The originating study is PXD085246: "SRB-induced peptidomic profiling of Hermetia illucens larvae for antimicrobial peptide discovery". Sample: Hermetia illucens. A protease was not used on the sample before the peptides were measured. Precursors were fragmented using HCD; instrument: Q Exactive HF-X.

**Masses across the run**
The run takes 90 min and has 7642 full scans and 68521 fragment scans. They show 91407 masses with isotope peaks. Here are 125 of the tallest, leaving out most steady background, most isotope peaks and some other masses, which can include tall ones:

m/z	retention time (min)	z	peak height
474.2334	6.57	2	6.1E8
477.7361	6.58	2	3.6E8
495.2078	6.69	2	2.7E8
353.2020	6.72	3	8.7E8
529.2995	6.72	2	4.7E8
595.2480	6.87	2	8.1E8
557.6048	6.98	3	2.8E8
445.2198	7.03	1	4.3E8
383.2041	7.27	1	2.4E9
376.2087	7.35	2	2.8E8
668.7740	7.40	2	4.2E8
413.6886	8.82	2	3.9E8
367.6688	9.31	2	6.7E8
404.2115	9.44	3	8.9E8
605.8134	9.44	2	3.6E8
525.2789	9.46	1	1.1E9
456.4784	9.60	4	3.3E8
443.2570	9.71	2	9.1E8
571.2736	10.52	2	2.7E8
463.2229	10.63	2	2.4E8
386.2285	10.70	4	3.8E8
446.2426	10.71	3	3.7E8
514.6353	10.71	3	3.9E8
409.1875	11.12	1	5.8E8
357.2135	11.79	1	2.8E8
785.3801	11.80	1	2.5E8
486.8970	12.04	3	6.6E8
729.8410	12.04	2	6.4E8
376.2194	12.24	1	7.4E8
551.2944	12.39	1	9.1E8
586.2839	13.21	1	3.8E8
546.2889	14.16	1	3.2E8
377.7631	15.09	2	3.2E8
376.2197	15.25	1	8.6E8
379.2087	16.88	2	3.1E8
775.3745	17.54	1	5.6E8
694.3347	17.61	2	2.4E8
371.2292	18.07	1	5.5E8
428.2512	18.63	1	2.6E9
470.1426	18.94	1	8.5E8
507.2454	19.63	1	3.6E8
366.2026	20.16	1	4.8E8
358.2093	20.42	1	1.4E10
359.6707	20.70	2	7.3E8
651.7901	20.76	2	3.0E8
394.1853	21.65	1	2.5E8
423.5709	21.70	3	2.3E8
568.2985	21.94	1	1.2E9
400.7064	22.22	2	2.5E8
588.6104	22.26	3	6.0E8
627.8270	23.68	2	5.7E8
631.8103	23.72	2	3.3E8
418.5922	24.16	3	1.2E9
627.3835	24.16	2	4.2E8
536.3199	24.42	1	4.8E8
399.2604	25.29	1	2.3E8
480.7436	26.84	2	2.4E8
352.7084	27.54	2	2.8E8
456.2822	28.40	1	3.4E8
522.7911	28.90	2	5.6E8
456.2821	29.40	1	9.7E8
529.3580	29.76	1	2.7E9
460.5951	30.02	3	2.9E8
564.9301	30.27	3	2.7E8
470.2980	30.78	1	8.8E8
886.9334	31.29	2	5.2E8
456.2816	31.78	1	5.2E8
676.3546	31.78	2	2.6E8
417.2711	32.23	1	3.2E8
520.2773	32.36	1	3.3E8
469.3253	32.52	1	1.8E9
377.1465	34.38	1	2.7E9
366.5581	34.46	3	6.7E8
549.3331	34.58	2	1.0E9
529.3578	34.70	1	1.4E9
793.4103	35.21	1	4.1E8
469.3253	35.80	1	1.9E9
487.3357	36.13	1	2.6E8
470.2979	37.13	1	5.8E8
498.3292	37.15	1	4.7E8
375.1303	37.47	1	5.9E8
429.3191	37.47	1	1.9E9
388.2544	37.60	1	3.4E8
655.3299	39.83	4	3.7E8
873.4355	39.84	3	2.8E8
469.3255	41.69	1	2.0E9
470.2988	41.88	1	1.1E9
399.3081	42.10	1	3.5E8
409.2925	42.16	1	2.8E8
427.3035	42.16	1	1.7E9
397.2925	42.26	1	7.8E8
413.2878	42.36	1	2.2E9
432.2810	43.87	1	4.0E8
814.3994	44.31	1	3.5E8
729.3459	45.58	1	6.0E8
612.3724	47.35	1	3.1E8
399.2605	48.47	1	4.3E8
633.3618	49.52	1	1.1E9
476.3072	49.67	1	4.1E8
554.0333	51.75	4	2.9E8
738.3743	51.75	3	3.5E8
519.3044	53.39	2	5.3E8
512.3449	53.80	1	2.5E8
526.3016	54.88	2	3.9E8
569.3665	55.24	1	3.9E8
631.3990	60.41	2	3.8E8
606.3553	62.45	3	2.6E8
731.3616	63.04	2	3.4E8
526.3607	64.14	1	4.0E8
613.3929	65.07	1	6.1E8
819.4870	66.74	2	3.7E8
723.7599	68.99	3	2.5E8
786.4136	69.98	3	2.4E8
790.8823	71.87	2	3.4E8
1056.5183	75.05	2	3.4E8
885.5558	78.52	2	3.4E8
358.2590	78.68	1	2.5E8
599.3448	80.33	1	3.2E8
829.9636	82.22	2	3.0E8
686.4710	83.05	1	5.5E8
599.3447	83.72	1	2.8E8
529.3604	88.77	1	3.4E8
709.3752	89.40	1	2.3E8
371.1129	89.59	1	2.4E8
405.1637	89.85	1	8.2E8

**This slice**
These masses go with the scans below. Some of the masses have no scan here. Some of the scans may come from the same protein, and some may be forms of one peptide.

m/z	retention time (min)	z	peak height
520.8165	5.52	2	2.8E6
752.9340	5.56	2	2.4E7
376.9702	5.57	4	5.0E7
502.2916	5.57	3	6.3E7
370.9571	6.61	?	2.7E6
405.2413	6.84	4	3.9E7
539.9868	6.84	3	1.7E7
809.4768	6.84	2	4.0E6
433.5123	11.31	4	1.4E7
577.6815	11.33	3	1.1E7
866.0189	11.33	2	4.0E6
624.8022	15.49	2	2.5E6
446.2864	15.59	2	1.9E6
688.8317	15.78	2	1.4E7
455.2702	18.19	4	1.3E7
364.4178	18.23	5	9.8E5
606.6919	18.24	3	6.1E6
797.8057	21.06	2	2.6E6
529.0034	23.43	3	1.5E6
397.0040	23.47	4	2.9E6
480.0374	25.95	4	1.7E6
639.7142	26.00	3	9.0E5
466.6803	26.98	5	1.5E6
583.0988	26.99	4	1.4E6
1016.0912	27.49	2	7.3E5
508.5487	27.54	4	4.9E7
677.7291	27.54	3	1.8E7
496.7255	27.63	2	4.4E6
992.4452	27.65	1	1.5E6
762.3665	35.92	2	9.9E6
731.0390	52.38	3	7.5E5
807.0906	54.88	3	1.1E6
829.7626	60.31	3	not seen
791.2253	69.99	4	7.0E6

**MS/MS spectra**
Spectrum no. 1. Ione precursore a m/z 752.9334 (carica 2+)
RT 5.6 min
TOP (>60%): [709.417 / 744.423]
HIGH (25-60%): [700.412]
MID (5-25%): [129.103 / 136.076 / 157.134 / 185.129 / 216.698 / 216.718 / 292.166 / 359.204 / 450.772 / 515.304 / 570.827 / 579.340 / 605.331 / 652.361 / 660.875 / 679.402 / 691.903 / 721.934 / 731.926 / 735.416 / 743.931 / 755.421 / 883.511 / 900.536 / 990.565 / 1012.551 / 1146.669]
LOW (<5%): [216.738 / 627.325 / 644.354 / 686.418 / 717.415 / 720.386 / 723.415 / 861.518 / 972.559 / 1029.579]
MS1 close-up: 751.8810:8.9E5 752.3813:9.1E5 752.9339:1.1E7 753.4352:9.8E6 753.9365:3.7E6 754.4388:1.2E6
Interpretation: ALYKEKKERPRS
P(correct): 99%
Competing matches: none found
Assignments: {"744.423": "prec-17(2+)", "700.412": "b_11(2+)", "743.931": "prec-18(2+)", "515.304": "y_4", "136.076": "imm(Y)", "359.204": "y_3", "292.166": "int. YK", "660.875": "y_10(2+)", "990.565": "b_8", "652.361": "y_10-17(2+)", "605.331": "b_5", "1146.669": "b_9", "900.536": "y_7", "579.340": "y_9(2+)", "883.511": "y_7-17", "185.129": "b_2", "157.134": "a_2", "1012.551": "y_8-17", "450.772": "y_7(2+)", "755.421": "y_6-17", "691.903": "b_11-17(2+)", "570.827": "y_9-17(2+)", "1029.579": "y_8", "972.559": "b_8-18", "627.325": "y_5-17", "717.415": "y_11(2+)", "861.518": "b_7"}

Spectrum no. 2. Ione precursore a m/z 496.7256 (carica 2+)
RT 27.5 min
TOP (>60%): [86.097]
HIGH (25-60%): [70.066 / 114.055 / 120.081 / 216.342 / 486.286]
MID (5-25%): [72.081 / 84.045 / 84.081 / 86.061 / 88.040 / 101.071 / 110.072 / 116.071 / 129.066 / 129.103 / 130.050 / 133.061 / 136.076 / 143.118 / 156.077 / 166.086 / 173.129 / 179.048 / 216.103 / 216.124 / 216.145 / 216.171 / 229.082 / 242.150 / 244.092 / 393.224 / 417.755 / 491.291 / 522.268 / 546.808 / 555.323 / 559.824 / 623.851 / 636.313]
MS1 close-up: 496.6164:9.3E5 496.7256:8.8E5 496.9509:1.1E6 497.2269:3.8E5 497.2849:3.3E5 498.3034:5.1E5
Interpretation: [Acetyl]-ADQNERAF
P(correct): 99%
Competing matches: none found
Assignments: {"114.055": "b_1", "120.081": "imm(F)", "101.071": "imm(Q)", "636.313": "y_5", "88.040": "imm(D)", "166.086": "y_1", "84.045": "imm(E-18)", "86.061": "a_1", "229.082": "b_2", "522.268": "y_4", "393.224": "y_3"}

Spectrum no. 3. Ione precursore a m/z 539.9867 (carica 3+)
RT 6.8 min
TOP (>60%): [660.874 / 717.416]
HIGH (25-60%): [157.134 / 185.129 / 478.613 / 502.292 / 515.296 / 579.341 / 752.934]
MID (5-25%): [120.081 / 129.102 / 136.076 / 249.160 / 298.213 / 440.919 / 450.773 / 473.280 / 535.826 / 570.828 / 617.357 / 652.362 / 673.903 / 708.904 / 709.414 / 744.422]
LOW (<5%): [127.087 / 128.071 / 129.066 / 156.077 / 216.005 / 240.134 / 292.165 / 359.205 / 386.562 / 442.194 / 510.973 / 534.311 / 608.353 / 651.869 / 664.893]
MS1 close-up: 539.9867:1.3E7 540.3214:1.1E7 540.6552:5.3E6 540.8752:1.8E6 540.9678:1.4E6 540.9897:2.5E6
Compared with scan 1, the neutral mass is about 113.09 Da heavier. Recurring here: that scan's y_3, y_7(2+), y_9(2+), y_10(2+) and y_11(2+). Shifted by that mass: that scan's b_2 to 298.213 (b_3 here).
Interpretation: LALYKEKKERPRS
P(correct): 99%
Competing matches: none found
Assignments: {"660.874": "y_10(2+)", "717.416": "y_11(2+)", "579.341": "y_9(2+)", "157.134": "a_2", "185.129": "b_2", "752.934": "y_12(2+)", "502.292": "y_12(3+)", "478.613": "y_11(3+)", "136.076": "imm(Y)", "440.919": "y_10(3+)", "652.362": "y_10-17(2+)", "450.773": "y_7(2+)", "708.904": "y_11-17(2+)", "298.213": "b_3", "570.828": "y_9-17(2+)", "744.422": "y_12-17(2+)", "292.165": "int. YK", "359.205": "y_3", "534.311": "prec-17(3+)", "651.869": "y_10-18(2+)"}

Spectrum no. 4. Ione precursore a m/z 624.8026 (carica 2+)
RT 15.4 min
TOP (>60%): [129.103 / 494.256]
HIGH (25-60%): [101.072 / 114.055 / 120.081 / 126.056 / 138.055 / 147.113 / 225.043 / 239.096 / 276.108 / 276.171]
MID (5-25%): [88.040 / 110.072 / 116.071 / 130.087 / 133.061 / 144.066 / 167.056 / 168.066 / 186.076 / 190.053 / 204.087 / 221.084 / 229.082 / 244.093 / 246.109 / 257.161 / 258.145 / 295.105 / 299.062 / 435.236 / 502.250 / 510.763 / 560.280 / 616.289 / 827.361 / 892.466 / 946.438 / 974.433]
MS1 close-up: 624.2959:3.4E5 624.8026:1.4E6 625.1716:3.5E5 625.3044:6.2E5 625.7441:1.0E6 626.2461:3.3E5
Compared with scan 2, the neutral mass is about 256.15 Da heavier. The peaks in common include scan 2's b_1 and b_2. Shifted by that mass: that scan's y_5 to 892.466 (y_7 here).
Interpretation: [Acetyl]-ADQNERAFQK
P(correct): 99%
Competing matches: none found
Assignments: {"129.103": "y_1-18", "147.113": "y_1", "120.081": "imm(F)", "101.072": "imm(Q)", "114.055": "b_1", "974.433": "b_8", "258.145": "y_2-17", "130.087": "y_1-17", "827.361": "b_7", "892.466": "y_7", "510.763": "y_8(2+)", "229.082": "b_2", "257.161": "y_2-18", "502.250": "y_8-17(2+)", "946.438": "a_8", "616.289": "prec-17(2+)", "88.040": "imm(D)"}

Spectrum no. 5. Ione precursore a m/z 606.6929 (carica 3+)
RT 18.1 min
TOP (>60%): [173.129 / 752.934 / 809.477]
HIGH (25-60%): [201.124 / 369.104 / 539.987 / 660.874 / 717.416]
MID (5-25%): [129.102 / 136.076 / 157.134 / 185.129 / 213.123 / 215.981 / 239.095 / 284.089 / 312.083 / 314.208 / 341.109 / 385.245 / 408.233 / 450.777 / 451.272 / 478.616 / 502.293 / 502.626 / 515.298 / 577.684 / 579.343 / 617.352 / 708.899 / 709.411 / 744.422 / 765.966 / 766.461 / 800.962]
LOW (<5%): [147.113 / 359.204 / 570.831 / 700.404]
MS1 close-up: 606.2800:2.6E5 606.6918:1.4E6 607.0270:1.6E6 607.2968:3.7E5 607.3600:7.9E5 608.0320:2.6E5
Compared with scan 3, the neutral mass is about 200.12 Da heavier. Shared peaks include scan 3's y_3, y_7(2+), y_9(2+), y_10(2+), y_11(2+), y_12(2+) and y_12(3+). Moved by the same mass: that scan's b_2 to 385.245 (b_4 here).
Interpretation: SLLALYKEKKERPRS
P(correct): 99%
Competing matches: none found
Assignments: {"173.129": "a_2", "752.934": "y_12(2+)", "809.477": "y_13(2+)", "201.124": "b_2", "660.874": "y_10(2+)", "717.416": "y_11(2+)", "539.987": "y_13(3+)", "314.208": "b_3", "579.343": "y_9(2+)", "502.626": "y_12(3+)+i", "502.293": "y_12(3+)", "800.962": "y_13-17(2+)", "744.422": "y_12-17(2+)", "385.245": "b_4", "185.129": "int. LA", "157.134": "int. LA-28", "136.076": "imm(Y)", "450.777": "y_7(2+)", "577.684": "y_14(3+)", "708.899": "y_11-17(2+)", "359.204": "y_3", "570.831": "y_9-17(2+)"}

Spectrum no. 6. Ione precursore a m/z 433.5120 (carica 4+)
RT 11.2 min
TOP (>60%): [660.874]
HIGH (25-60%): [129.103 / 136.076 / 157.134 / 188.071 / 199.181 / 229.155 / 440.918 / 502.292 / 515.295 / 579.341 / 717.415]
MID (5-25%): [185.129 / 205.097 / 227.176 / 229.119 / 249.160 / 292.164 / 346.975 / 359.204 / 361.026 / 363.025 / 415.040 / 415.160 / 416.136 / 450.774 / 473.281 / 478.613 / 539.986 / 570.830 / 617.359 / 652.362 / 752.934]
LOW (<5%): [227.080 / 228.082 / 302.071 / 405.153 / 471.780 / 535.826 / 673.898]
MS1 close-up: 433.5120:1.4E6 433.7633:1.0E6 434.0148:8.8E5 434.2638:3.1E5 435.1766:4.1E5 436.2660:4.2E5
Relative to scan 5, the neutral mass is about 87.04 Da lighter. The peaks in common include that scan's y_3, y_7(2+), y_9(2+), y_10(2+), y_11(2+), y_12(2+), y_12(3+) and y_13(3+). Shifted by that mass: scan 5's b_3 to 227.176 (b_2 here).
Interpretation: LLALYKEKKERPRS
P(correct): 99%
Competing matches: none found
Assignments: {"660.874": "y_10(2+)", "502.292": "y_12(3+)", "579.341": "y_9(2+)", "157.134": "int. LA-28", "199.181": "a_2", "717.415": "y_11(2+)", "440.918": "y_10(3+)", "136.076": "imm(Y)", "478.613": "y_11(3+)", "185.129": "int. LA", "539.986": "y_13(3+)", "652.362": "y_10-17(2+)", "450.774": "y_7(2+)", "227.176": "b_2", "752.934": "y_12(2+)", "292.164": "int. YK", "570.830": "y_9-17(2+)", "359.204": "y_3"}

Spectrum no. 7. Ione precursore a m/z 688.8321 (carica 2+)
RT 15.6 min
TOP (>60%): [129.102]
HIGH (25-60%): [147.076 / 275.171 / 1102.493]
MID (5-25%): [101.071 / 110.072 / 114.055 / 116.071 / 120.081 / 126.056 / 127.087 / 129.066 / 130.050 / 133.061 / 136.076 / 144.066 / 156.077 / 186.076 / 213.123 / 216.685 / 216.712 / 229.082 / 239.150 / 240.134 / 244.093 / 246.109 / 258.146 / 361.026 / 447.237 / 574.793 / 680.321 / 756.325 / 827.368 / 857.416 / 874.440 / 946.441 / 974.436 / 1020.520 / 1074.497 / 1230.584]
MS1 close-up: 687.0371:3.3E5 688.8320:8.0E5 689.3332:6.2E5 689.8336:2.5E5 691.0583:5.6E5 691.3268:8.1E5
Relative to scan 4, this peptide measures about 128.06 Da heavier. Shared peaks include that scan's b_1, b_2, b_7 and b_8. Moved by the same mass, divided by the ion's charge: scan 4's y_1 to 275.171 (y_2 here), y_7 to 1020.520 (y_8 here), y_8(2+) to 574.793 (y_9(2+) here).
Interpretation: [Acetyl]-ADQNERAFQKQ
P(correct): 99%
Competing matches: none found
Assignments: {"1102.493": "b_9", "147.076": "y_1", "275.171": "y_2", "101.071": "imm(Q)", "974.436": "b_8", "130.050": "y_1-17", "680.321": "prec-17(2+)", "120.081": "imm(F)", "827.368": "b_7", "114.055": "b_1", "244.093": "int. DQ", "1074.497": "a_9", "946.441": "a_8", "229.082": "b_2", "1230.584": "b_10", "756.325": "b_6", "129.066": "y_1-18", "574.793": "y_9(2+)", "258.146": "y_2-17", "1020.520": "y_8"}

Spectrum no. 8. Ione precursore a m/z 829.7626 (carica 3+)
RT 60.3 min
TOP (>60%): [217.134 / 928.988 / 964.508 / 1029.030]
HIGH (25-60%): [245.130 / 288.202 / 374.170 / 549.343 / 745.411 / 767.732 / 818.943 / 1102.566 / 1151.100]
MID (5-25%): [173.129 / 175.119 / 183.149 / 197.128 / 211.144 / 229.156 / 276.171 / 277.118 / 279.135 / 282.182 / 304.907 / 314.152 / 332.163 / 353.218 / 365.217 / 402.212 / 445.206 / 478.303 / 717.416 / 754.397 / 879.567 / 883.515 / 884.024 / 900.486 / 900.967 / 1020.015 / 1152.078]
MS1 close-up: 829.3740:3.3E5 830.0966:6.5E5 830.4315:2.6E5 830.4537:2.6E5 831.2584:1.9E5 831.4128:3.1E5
Interpretation: VSPFEAGYFGYGDRPVSLKEIR
P(correct): 99%
Competing matches: none found
Assignments: {"964.508": "y_17(2+)", "1029.030": "y_18(2+)", "928.988": "y_16(2+)", "217.134": "int. PF-28", "1102.566": "y_19(2+)", "245.130": "int. PF", "288.202": "y_2", "818.943": "y_14(2+)", "374.170": "int. PFE", "745.411": "y_13(2+)", "1151.100": "y_20(2+)", "767.732": "y_20(3+)", "549.343": "y_9(2+)", "332.163": "int. SPF", "900.486": "y_15(2+)", "175.119": "y_1", "445.206": "int. PFEA", "314.152": "int. SPF-18", "1020.015": "y_18-18(2+)", "197.128": "int. PV", "277.118": "int. FE"}

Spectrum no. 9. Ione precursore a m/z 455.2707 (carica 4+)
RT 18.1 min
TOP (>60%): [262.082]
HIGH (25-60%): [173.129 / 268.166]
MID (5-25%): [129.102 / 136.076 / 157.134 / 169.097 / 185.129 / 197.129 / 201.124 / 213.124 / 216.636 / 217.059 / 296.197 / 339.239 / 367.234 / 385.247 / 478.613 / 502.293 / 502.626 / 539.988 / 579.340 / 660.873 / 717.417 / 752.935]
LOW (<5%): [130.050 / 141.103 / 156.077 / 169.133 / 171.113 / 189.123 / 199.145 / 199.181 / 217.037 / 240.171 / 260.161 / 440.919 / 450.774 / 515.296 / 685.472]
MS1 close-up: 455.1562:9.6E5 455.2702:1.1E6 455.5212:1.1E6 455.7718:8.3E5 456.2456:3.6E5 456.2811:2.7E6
The same neutral mass as scan 5, in a different charge state and at about the same time. The peaks in common include scan 5's b_4, y_7(2+), y_9(2+), y_10(2+), y_11(2+), y_12(2+), y_12(3+) and y_13(3+).
Interpretation: SLLALYKEKKERPRS
P(correct): 99%
Competing matches: none found
Assignments: {"173.129": "a_2", "367.234": "b_4-18", "660.873": "y_10(2+)", "539.988": "y_13(3+)", "136.076": "imm(Y)", "717.417": "y_11(2+)", "502.626": "y_12(3+)+i", "478.613": "y_11(3+)", "502.293": "y_12(3+)", "579.340": "y_9(2+)", "157.134": "int. LA-28", "752.935": "y_12(2+)", "296.197": "b_3-18", "185.129": "int. LA", "201.124": "b_2", "385.247": "b_4", "440.919": "y_10(3+)", "450.774": "y_7(2+)"}

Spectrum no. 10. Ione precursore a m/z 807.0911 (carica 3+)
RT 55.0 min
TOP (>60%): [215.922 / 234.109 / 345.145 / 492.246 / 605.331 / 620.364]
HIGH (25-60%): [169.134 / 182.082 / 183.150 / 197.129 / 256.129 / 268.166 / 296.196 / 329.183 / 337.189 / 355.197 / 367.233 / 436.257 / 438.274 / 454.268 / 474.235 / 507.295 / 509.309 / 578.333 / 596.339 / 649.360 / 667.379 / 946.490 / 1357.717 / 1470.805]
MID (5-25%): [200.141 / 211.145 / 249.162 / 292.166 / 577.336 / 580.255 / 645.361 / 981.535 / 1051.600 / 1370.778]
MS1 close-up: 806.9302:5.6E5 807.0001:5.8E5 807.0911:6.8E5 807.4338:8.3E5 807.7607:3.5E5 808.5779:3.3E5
Interpretation: [Acetyl]-SAKYIPVEKGVKNSPSYAIYY
P(correct): 90%
Competing matches: none found
Assignments: {"605.331": "b_5", "345.145": "y_2", "492.246": "b_4", "474.235": "b_4-18", "182.082": "y_1", "454.268": "int. PVEK", "329.183": "b_3", "577.336": "a_5"}

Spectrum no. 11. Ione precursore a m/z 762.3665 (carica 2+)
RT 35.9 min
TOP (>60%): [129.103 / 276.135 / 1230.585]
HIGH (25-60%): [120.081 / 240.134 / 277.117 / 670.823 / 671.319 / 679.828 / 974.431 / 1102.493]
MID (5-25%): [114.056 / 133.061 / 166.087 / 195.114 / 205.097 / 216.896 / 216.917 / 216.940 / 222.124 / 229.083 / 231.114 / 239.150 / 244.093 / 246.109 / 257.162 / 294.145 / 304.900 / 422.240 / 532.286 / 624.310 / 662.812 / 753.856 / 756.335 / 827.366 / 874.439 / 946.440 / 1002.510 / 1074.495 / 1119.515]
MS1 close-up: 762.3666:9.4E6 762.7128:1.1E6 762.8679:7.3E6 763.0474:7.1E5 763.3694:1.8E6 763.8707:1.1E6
Against scan 7, this peptide measures about 147.07 Da heavier. Recurring here: that scan's b_1, b_2, b_6, b_7, b_8, b_9 and b_10. Shifted by that mass: scan 7's y_1 to 294.145 (y_2 here), y_2 to 422.240 (y_3 here).
Interpretation: [Acetyl]-ADQNERAFQKQF
P(correct): 99%
Competing matches: none found
Assignments: {"276.135": "y_2-18", "1230.585": "b_10", "1102.493": "b_9", "277.117": "y_2-17", "679.828": "b_11(2+)", "974.431": "b_8", "671.319": "b_11-17(2+)", "120.081": "imm(F)", "670.823": "b_11-18(2+)", "294.145": "y_2", "753.856": "prec-17(2+)", "1074.495": "a_9", "827.366": "b_7", "422.240": "y_3", "946.440": "a_8", "756.335": "b_6", "114.056": "b_1", "244.093": "int. DQ", "229.083": "b_2", "257.162": "int. QK", "166.087": "y_1", "532.286": "y_4-18"}

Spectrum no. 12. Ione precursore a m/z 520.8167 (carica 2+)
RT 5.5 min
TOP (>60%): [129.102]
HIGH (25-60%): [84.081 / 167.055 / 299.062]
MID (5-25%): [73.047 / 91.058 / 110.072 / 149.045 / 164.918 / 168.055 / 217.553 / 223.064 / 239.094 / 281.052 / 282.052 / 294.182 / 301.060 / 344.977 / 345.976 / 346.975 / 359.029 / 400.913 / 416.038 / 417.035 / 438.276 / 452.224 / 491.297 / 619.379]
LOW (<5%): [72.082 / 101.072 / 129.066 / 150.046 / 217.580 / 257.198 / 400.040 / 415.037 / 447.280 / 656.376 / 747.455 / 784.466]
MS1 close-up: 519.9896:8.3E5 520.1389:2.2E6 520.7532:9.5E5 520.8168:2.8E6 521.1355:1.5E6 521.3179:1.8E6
Interpretation: GAKKSFKKF
P(correct): 90%
Competing matches: none found
Assignments: {"84.081": "imm(K-17)", "294.182": "y_2", "438.276": "b_8(2+)", "129.066": "b_2", "784.466": "y_6", "101.072": "a_2", "656.376": "y_5", "747.455": "b_7"}

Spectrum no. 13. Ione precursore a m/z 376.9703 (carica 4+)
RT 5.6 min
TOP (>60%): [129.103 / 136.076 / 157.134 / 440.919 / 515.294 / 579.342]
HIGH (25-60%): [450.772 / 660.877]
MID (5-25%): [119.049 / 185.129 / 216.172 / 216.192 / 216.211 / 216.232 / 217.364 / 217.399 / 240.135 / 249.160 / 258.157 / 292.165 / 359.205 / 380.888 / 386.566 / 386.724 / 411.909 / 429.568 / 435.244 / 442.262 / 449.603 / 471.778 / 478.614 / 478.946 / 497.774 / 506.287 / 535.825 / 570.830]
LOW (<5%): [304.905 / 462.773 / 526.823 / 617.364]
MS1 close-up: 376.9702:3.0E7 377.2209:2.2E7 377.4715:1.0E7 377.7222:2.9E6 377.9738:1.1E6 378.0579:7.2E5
The same neutral mass as scan 1, at another charge and at about the same time. Recurring here: that scan's b_2, y_3, y_7(2+), y_9(2+) and y_10(2+).
Interpretation: ALYKEKKERPRS
P(correct): 99%
Competing matches: none found
Assignments: {"515.294": "y_8(2+)", "579.342": "y_9(2+)", "136.076": "imm(Y)", "440.919": "y_10(3+)", "157.134": "a_2", "450.772": "y_7(2+)", "660.877": "y_10(2+)", "386.566": "y_9(3+)", "478.946": "y_11(3+)+i", "478.614": "y_11(3+)", "570.830": "y_9-17(2+)", "386.724": "y_6(2+)", "506.287": "y_8-18(2+)", "292.165": "int. YK", "185.129": "b_2", "359.205": "y_3", "442.262": "y_7-17(2+)", "258.157": "y_4(2+)"}

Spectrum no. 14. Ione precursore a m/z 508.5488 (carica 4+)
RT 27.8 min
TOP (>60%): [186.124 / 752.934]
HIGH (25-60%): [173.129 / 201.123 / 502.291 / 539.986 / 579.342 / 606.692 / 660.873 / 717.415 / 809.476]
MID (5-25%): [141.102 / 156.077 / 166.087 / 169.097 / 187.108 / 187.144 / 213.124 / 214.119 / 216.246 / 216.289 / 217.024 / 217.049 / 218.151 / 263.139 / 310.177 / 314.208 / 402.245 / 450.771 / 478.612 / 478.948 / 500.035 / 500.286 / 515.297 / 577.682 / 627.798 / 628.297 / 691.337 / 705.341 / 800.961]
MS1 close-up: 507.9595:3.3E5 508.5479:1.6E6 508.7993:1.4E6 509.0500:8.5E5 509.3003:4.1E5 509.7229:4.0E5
Against scan 5, this peptide measures about 213.11 Da heavier. The peaks in common include scan 5's y_9(2+), y_10(2+), y_11(2+), y_12(2+), y_12(3+), y_13(2+), y_13(3+) and y_14(3+).
Interpretation: NVSLLALYKEKKERPRS
P(correct): 99%
Competing matches: none found
Assignments: {"186.124": "a_2", "752.934": "y_12(2+)", "809.476": "y_13(2+)", "173.129": "int. SL-28", "660.873": "y_10(2+)", "717.415": "y_11(2+)", "201.123": "int. SL", "539.986": "y_13(3+)", "502.291": "y_12(3+)", "579.342": "y_9(2+)", "606.692": "y_15(3+)", "169.097": "int. VS-18", "214.119": "b_2", "314.208": "int. SLL", "187.108": "int. VS", "577.682": "y_14(3+)", "450.771": "y_7(2+)", "478.948": "y_11(3+)+i", "478.612": "y_11(3+)", "800.961": "y_13-17(2+)"}

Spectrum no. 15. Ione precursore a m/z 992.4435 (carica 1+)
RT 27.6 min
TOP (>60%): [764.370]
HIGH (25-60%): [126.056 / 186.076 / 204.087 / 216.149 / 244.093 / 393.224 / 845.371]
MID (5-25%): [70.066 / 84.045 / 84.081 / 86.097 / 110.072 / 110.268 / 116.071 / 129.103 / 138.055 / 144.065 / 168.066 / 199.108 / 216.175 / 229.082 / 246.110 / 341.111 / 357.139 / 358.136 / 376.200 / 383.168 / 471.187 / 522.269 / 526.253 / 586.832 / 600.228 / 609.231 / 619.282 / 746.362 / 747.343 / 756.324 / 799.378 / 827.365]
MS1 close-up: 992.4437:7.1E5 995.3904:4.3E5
Same neutral mass as scan 2, in a different charge state and at about the same time. Shared peaks include that scan's b_2, y_3 and y_4.
Interpretation: [Acetyl]-ADQNERAF
P(correct): 99%
Competing matches: none found
Assignments: {"764.370": "y_6", "393.224": "y_3", "756.324": "b_6", "84.045": "imm(E-18)", "357.139": "b_3", "471.187": "b_4", "746.362": "y_6-18", "600.228": "b_5", "827.365": "b_7", "229.082": "b_2", "747.343": "y_6-17", "619.282": "y_5-17", "358.136": "int. DQN", "522.269": "y_4"}

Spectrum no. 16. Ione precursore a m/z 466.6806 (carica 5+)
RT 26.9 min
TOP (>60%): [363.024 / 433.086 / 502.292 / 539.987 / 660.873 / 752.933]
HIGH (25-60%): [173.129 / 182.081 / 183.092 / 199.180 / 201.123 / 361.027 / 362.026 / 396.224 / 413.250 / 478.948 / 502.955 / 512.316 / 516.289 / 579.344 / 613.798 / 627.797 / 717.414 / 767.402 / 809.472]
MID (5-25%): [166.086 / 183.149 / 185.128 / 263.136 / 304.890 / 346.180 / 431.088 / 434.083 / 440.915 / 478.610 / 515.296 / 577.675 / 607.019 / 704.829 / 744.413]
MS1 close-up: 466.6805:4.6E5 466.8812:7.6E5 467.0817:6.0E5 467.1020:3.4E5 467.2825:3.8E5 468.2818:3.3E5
Compared with scan 14, the neutral mass is about 298.20 Da heavier. Recurring here: that scan's y_10(2+), y_11(2+), y_11(3+), y_12(2+), y_12(3+), y_13(2+), y_13(3+) and y_14(3+). Moved by the same mass: that scan's b_2 to 512.316 (b_5 here).
Interpretation: KVANVSLLALYKEKKERPRS
P(correct): 90%
Competing matches: none found
Assignments: {"660.873": "y_10(2+)", "752.933": "y_12(2+)", "502.292": "y_12(3+)", "539.987": "y_13(3+)", "396.224": "b_4-17", "579.344": "y_9(2+)", "717.414": "y_11(2+)", "173.129": "int. SL-28", "478.948": "y_11(3+)+i", "809.472": "y_13(2+)", "512.316": "b_5", "413.250": "b_4", "201.123": "int. SL", "478.610": "y_11(3+)", "185.128": "int. LA", "577.675": "y_14(3+)", "440.915": "y_10(3+)", "744.413": "y_12-17(2+)", "515.296": "y_4"}

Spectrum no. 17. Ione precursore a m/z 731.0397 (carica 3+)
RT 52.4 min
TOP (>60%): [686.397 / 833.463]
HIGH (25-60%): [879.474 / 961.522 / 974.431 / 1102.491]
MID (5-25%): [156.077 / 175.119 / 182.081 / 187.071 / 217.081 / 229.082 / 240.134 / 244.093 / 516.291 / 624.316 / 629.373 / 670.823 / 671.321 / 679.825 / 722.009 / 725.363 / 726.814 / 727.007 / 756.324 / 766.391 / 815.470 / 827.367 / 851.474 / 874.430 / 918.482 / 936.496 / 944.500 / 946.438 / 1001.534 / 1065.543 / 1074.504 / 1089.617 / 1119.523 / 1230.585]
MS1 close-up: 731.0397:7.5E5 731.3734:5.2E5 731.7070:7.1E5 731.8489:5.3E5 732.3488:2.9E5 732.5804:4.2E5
Relative to scan 11, this peptide measures about 667.38 Da heavier. Recurring here: scan 11's b_2, b_6, b_7, b_8, b_9, b_10 and b_11(2+). Shifted by that mass: scan 11's y_1 to 833.463 (y_7 here), y_2 to 961.522 (y_8 here), y_3 to 1089.617 (y_9 here).
Interpretation: [Acetyl]-ADQNERAFQKQFGINLNR
P(correct): 99%
Competing matches: none found
Assignments: {"833.463": "y_7", "686.397": "y_6", "961.522": "y_8", "1102.491": "b_9", "974.431": "b_8", "679.825": "b_11(2+)", "1230.585": "b_10", "516.291": "y_4", "944.500": "y_8-17", "671.321": "b_11-18(2+)+i", "827.367": "b_7", "670.823": "b_11-18(2+)", "725.363": "prec-17(3+)", "1089.617": "y_9", "946.438": "a_8", "244.093": "int. DQ", "175.119": "y_1", "229.082": "b_2", "629.373": "y_5", "756.324": "b_6"}

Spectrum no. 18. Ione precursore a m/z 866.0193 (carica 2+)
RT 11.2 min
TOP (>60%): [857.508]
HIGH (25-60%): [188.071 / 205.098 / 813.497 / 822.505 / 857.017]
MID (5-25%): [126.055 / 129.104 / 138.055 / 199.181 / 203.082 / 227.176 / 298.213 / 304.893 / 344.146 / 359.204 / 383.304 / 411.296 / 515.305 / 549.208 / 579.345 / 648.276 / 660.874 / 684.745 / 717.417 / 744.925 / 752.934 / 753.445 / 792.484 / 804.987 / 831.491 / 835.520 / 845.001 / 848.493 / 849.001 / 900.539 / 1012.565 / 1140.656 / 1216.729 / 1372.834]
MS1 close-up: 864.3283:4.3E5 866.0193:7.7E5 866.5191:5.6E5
The same neutral mass as scan 6, in a different charge state and at about the same time. Shared peaks include that scan's b_2, y_3, y_9(2+), y_10(2+), y_11(2+) and y_12(2+).
Interpretation: LLALYKEKKERPRS
P(correct): 99%
Competing matches: none found
Assignments: {"857.508": "prec-17(2+)", "813.497": "b_13(2+)", "857.017": "prec-18(2+)", "298.213": "b_3", "515.305": "y_4", "359.204": "y_3", "831.491": "b_7", "227.176": "b_2", "752.934": "y_12(2+)", "660.874": "y_10(2+)", "1216.729": "b_10", "900.539": "y_7", "717.417": "y_11(2+)", "1372.834": "b_11", "199.181": "a_2", "383.304": "a_4", "804.987": "b_13-17(2+)", "1140.656": "y_9-17", "579.345": "y_9(2+)", "411.296": "b_4"}

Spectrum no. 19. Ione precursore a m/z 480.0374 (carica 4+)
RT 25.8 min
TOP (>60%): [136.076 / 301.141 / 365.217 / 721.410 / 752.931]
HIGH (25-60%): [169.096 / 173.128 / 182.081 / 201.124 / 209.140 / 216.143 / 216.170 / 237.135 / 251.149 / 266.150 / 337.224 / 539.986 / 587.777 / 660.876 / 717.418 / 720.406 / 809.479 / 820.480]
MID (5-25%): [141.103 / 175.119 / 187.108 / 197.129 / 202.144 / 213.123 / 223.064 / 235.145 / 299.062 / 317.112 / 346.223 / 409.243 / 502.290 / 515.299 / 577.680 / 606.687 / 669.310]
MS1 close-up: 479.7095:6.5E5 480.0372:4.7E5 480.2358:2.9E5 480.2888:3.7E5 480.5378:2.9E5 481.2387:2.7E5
Compared with scan 5, this peptide measures about 99.06 Da heavier. Shared peaks include scan 5's y_10(2+), y_11(2+), y_12(2+), y_12(3+), y_13(2+), y_13(3+) and y_14(3+).
Interpretation: VSLLALYKEKKERPRS
P(correct): 90%
Competing matches: none found
Assignments: {"136.076": "imm(Y)", "752.931": "y_12(2+)", "717.418": "y_11(2+)", "809.479": "y_13(2+)", "660.876": "y_10(2+)", "539.986": "y_13(3+)", "169.096": "b_2-18", "502.290": "y_12(3+)", "606.687": "y_15(3+)", "577.680": "y_14(3+)", "515.299": "y_4", "187.108": "b_2"}

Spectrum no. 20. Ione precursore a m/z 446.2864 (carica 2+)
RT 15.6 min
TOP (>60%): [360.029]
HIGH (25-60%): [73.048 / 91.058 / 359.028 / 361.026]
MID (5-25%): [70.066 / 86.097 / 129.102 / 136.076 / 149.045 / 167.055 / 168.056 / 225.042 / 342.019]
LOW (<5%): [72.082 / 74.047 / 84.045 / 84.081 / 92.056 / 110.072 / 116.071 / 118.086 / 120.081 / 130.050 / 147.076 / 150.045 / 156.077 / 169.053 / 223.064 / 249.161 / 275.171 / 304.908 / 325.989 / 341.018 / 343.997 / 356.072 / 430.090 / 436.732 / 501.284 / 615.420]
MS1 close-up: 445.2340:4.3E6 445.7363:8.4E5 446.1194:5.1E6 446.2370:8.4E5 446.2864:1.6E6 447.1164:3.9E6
Interpretation: unassigned

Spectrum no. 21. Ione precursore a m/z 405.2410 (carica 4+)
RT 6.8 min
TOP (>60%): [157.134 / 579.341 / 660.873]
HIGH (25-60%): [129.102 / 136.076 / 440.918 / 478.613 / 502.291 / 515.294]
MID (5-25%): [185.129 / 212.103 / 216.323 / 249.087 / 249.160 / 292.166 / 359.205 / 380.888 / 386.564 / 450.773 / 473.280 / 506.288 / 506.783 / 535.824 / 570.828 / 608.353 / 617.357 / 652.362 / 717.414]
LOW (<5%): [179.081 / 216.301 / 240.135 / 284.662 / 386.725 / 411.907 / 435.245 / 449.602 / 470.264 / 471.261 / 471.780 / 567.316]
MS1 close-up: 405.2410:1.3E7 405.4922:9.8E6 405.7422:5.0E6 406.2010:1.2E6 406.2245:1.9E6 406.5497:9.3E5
Same neutral mass as scan 3, in a different charge state and at about the same time. The peaks in common include that scan's y_3, y_7(2+), y_9(2+), y_10(2+), y_10(3+), y_11(2+), y_11(3+) and y_12(3+).
Interpretation: LALYKEKKERPRS
P(correct): 99%
Competing matches: none found
Assignments: {"660.873": "y_10(2+)", "579.341": "y_9(2+)", "157.134": "a_2", "136.076": "imm(Y)", "515.294": "y_8(2+)", "440.918": "y_10(3+)", "502.291": "y_12(3+)", "478.613": "y_11(3+)", "185.129": "b_2", "450.773": "y_7(2+)", "652.362": "y_10-17(2+)", "570.828": "y_9-17(2+)", "292.166": "int. YK", "386.564": "y_9(3+)", "506.288": "y_8-18(2+)", "506.783": "y_8-17(2+)", "359.205": "y_3", "717.414": "y_11(2+)", "386.725": "y_6(2+)"}

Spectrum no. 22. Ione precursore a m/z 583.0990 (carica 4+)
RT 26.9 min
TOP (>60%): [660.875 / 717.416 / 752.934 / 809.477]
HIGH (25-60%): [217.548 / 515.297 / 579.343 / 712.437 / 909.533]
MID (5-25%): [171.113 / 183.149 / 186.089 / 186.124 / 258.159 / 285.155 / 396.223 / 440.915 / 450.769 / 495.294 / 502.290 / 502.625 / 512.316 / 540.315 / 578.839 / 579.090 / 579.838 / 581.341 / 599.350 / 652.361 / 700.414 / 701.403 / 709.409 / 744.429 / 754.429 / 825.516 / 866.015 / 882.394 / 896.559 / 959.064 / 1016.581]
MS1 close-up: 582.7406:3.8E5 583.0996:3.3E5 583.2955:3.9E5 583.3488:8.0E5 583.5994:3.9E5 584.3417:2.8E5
Same neutral mass as scan 16, at another charge and at about the same time. Recurring here: scan 16's y_4, y_9(2+), y_10(2+), y_10(3+), y_11(2+), y_12(2+), y_12(3+) and y_13(2+).
Interpretation: KVANVSLLALYKEKKERPRS
P(correct): 99%
Competing matches: none found
Assignments: {"752.934": "y_12(2+)", "660.875": "y_10(2+)", "809.477": "y_13(2+)", "717.416": "y_11(2+)", "909.533": "y_15(2+)", "712.437": "b_7", "579.343": "y_9(2+)", "515.297": "y_4", "186.089": "int. AN", "866.015": "y_14(2+)", "440.915": "y_10(3+)", "581.341": "b_6-18", "285.155": "int. VAN", "579.090": "prec-17(4+)+i", "599.350": "b_6", "959.064": "y_16(2+)", "502.625": "y_12(3+)+i", "701.403": "y_18(3+)", "258.159": "y_4(2+)", "825.516": "b_8", "512.316": "b_5", "896.559": "b_9", "502.290": "y_12(3+)", "754.429": "y_6-18", "450.769": "y_7(2+)", "495.294": "b_5-17", "652.361": "y_10-17(2+)", "396.223": "b_4-17", "578.839": "prec-17(4+)", "171.113": "int. VA", "744.429": "y_12-17(2+)"}

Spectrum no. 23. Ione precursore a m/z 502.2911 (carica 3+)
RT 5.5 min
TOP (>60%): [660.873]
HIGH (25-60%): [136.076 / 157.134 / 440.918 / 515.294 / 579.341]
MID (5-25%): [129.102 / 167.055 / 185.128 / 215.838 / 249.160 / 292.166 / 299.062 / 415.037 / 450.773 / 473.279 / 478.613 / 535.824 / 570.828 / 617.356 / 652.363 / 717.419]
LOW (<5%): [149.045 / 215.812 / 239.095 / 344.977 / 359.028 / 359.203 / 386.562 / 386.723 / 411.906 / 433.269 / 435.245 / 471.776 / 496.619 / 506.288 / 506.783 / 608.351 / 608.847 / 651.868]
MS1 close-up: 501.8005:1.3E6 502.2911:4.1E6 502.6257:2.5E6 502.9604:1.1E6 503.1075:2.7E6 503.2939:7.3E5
Same neutral mass as scan 13, in a different charge state and at about the same time. Recurring here: that scan's y_6(2+), y_7(2+), y_8(2+), y_9(2+), y_9(3+), y_10(2+), y_10(3+) and y_11(3+).
Interpretation: ALYKEKKERPRS
P(correct): 99%
Competing matches: none found
Assignments: {"660.873": "y_10(2+)", "157.134": "a_2", "579.341": "y_9(2+)", "136.076": "imm(Y)", "515.294": "y_8(2+)", "440.918": "y_10(3+)", "185.128": "b_2", "478.613": "y_11(3+)", "652.363": "y_10-17(2+)", "450.773": "y_7(2+)", "570.828": "y_9-17(2+)", "717.419": "y_11(2+)", "292.166": "int. YK", "496.619": "prec-17(3+)", "359.203": "y_3", "386.562": "y_9(3+)", "506.288": "y_8-18(2+)", "506.783": "y_8-17(2+)", "651.868": "y_10-18(2+)", "386.723": "y_6(2+)"}

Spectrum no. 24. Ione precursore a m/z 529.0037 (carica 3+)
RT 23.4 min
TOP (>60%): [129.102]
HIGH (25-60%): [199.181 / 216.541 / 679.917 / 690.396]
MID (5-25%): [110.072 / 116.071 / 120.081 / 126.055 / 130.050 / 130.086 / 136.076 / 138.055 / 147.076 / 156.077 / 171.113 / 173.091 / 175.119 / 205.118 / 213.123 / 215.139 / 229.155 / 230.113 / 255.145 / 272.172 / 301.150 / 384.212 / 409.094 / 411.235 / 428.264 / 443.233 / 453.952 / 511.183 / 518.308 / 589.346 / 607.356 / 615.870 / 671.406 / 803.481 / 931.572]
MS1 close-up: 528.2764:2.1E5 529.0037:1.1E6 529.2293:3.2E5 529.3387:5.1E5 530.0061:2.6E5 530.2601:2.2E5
Interpretation: LIKNGKKITAFVPR
P(correct): 99%
Competing matches: none found
Assignments: {"199.181": "a_2", "690.396": "y_6", "679.917": "y_12(2+)", "803.481": "y_7", "589.346": "y_5", "615.870": "y_11(2+)", "518.308": "y_4", "120.081": "imm(F)", "255.145": "y_2-17", "272.172": "y_2", "671.406": "y_12-17(2+)", "931.572": "y_8", "175.119": "y_1", "607.356": "y_11-17(2+)", "173.091": "int. TA", "428.264": "int. KNGK", "215.139": "int. IT"}

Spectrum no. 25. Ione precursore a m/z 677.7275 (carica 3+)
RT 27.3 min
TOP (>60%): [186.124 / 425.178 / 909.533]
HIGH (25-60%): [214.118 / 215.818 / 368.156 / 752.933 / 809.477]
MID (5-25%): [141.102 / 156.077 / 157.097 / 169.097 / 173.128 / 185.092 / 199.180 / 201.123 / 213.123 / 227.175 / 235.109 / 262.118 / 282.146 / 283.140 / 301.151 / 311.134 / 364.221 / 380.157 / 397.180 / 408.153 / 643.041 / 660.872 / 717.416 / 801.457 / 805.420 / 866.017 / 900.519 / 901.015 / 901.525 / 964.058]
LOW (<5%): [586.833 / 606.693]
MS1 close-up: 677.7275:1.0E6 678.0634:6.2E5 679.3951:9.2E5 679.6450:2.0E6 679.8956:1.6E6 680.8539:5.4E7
The same neutral mass as scan 14, in a different charge state and at about the same time. Recurring here: that scan's b_2, y_10(2+), y_11(2+), y_12(2+), y_13(2+) and y_15(3+).
Interpretation: NVSLLALYKEKKERPRS
P(correct): 90%
Competing matches: none found
Assignments: {"909.533": "y_15(2+)", "186.124": "a_2", "752.933": "y_12(2+)", "809.477": "y_13(2+)", "214.118": "b_2", "866.017": "y_14(2+)", "227.175": "int. LL", "283.140": "b_3-18", "717.416": "y_11(2+)", "199.180": "int. LL-28", "901.015": "y_15-17(2+)", "660.872": "y_10(2+)", "301.151": "b_3", "201.123": "int. SL", "173.128": "int. SL-28", "606.693": "y_15(3+)"}

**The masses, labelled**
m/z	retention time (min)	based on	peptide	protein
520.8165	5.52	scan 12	GAKKSFKKF	Small ribosomal subunit protein uS17 (A0A7R8UX08)
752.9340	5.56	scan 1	ALYKEKKERPRS	Small ribosomal subunit protein uS12 (A0A7R8UWN8)
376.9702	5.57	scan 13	ALYKEKKERPRS	Small ribosomal subunit protein uS12 (A0A7R8UWN8)
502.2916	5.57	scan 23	ALYKEKKERPRS	Small ribosomal subunit protein uS12 (A0A7R8UWN8)
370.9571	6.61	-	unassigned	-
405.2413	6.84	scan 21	LALYKEKKERPRS	Small ribosomal subunit protein uS12 (A0A7R8UWN8)
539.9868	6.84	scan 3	LALYKEKKERPRS	Small ribosomal subunit protein uS12 (A0A7R8UWN8)
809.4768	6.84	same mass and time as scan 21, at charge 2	LALYKEKKERPRS	Small ribosomal subunit protein uS12 (A0A7R8UWN8)
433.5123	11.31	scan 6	LLALYKEKKERPRS	Small ribosomal subunit protein uS12 (A0A7R8UWN8)
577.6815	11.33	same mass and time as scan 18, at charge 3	LLALYKEKKERPRS	Small ribosomal subunit protein uS12 (A0A7R8UWN8)
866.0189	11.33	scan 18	LLALYKEKKERPRS	Small ribosomal subunit protein uS12 (A0A7R8UWN8)
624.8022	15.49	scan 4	[Acetyl]-ADQNERAFQK	Small ribosomal subunit protein uS17 (A0A7R8UX08)
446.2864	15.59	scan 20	unassigned	-
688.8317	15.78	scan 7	[Acetyl]-ADQNERAFQKQ	Small ribosomal subunit protein uS17 (A0A7R8UX08)
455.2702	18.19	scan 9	SLLALYKEKKERPRS	Small ribosomal subunit protein uS12 (A0A7R8UWN8)
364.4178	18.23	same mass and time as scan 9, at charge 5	SLLALYKEKKERPRS	Small ribosomal subunit protein uS12 (A0A7R8UWN8)
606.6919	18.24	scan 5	SLLALYKEKKERPRS	Small ribosomal subunit protein uS12 (A0A7R8UWN8)
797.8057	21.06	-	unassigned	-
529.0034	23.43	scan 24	LIKNGKKITAFVPR	Small ribosomal subunit protein uS12 (A0A7R8UWN8)
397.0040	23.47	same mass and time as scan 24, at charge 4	LIKNGKKITAFVPR	Small ribosomal subunit protein uS12 (A0A7R8UWN8)
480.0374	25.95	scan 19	VSLLALYKEKKERPRS	Small ribosomal subunit protein uS12 (A0A7R8UWN8)
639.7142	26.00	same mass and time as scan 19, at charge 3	VSLLALYKEKKERPRS	Small ribosomal subunit protein uS12 (A0A7R8UWN8)
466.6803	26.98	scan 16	KVANVSLLALYKEKKERPRS	Small ribosomal subunit protein uS12 (A0A7R8UWN8)
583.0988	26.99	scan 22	KVANVSLLALYKEKKERPRS	Small ribosomal subunit protein uS12 (A0A7R8UWN8)
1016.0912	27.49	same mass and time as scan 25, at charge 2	NVSLLALYKEKKERPRS	Small ribosomal subunit protein uS12 (A0A7R8UWN8)
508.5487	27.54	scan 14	NVSLLALYKEKKERPRS	Small ribosomal subunit protein uS12 (A0A7R8UWN8)
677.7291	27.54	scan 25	NVSLLALYKEKKERPRS	Small ribosomal subunit protein uS12 (A0A7R8UWN8)
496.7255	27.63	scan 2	[Acetyl]-ADQNERAF	Small ribosomal subunit protein uS17 (A0A7R8UX08)
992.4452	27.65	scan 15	[Acetyl]-ADQNERAF	Small ribosomal subunit protein uS17 (A0A7R8UX08)
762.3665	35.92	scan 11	[Acetyl]-ADQNERAFQKQF	Small ribosomal subunit protein uS17 (A0A7R8UX08)
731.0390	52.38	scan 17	[Acetyl]-ADQNERAFQKQFGINLNR	Small ribosomal subunit protein uS17 (A0A7R8UX08)
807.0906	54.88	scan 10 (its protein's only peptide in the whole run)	[Acetyl]-SAKYIPVEKGVKNSPSYAIYY	Inorganic pyrophosphatase (A0A7R8YTC6) (rests on one peptide)
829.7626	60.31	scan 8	VSPFEAGYFGYGDRPVSLKEIR	Uncharacterized protein (A0A7R8UHF3)
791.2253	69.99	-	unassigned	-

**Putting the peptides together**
- Scans 1, 3, 5, 6, 9, 13, 14, 16, 18, 19, 21, 22, 23, 24 and 25: 8 peptides of Small ribosomal subunit protein uS12 (HERILL_LOCUS11111, A0A7R8UWN8). These scans cover residues 74-87 and 124-143 of its 143 residues.
- Scans 2, 4, 7, 11, 12, 15 and 17: 6 peptides of Small ribosomal subunit protein uS17 (HERILL_LOCUS11245, A0A7R8UX08). These scans cover residues 2-19 and 147-155 of its 155 residues.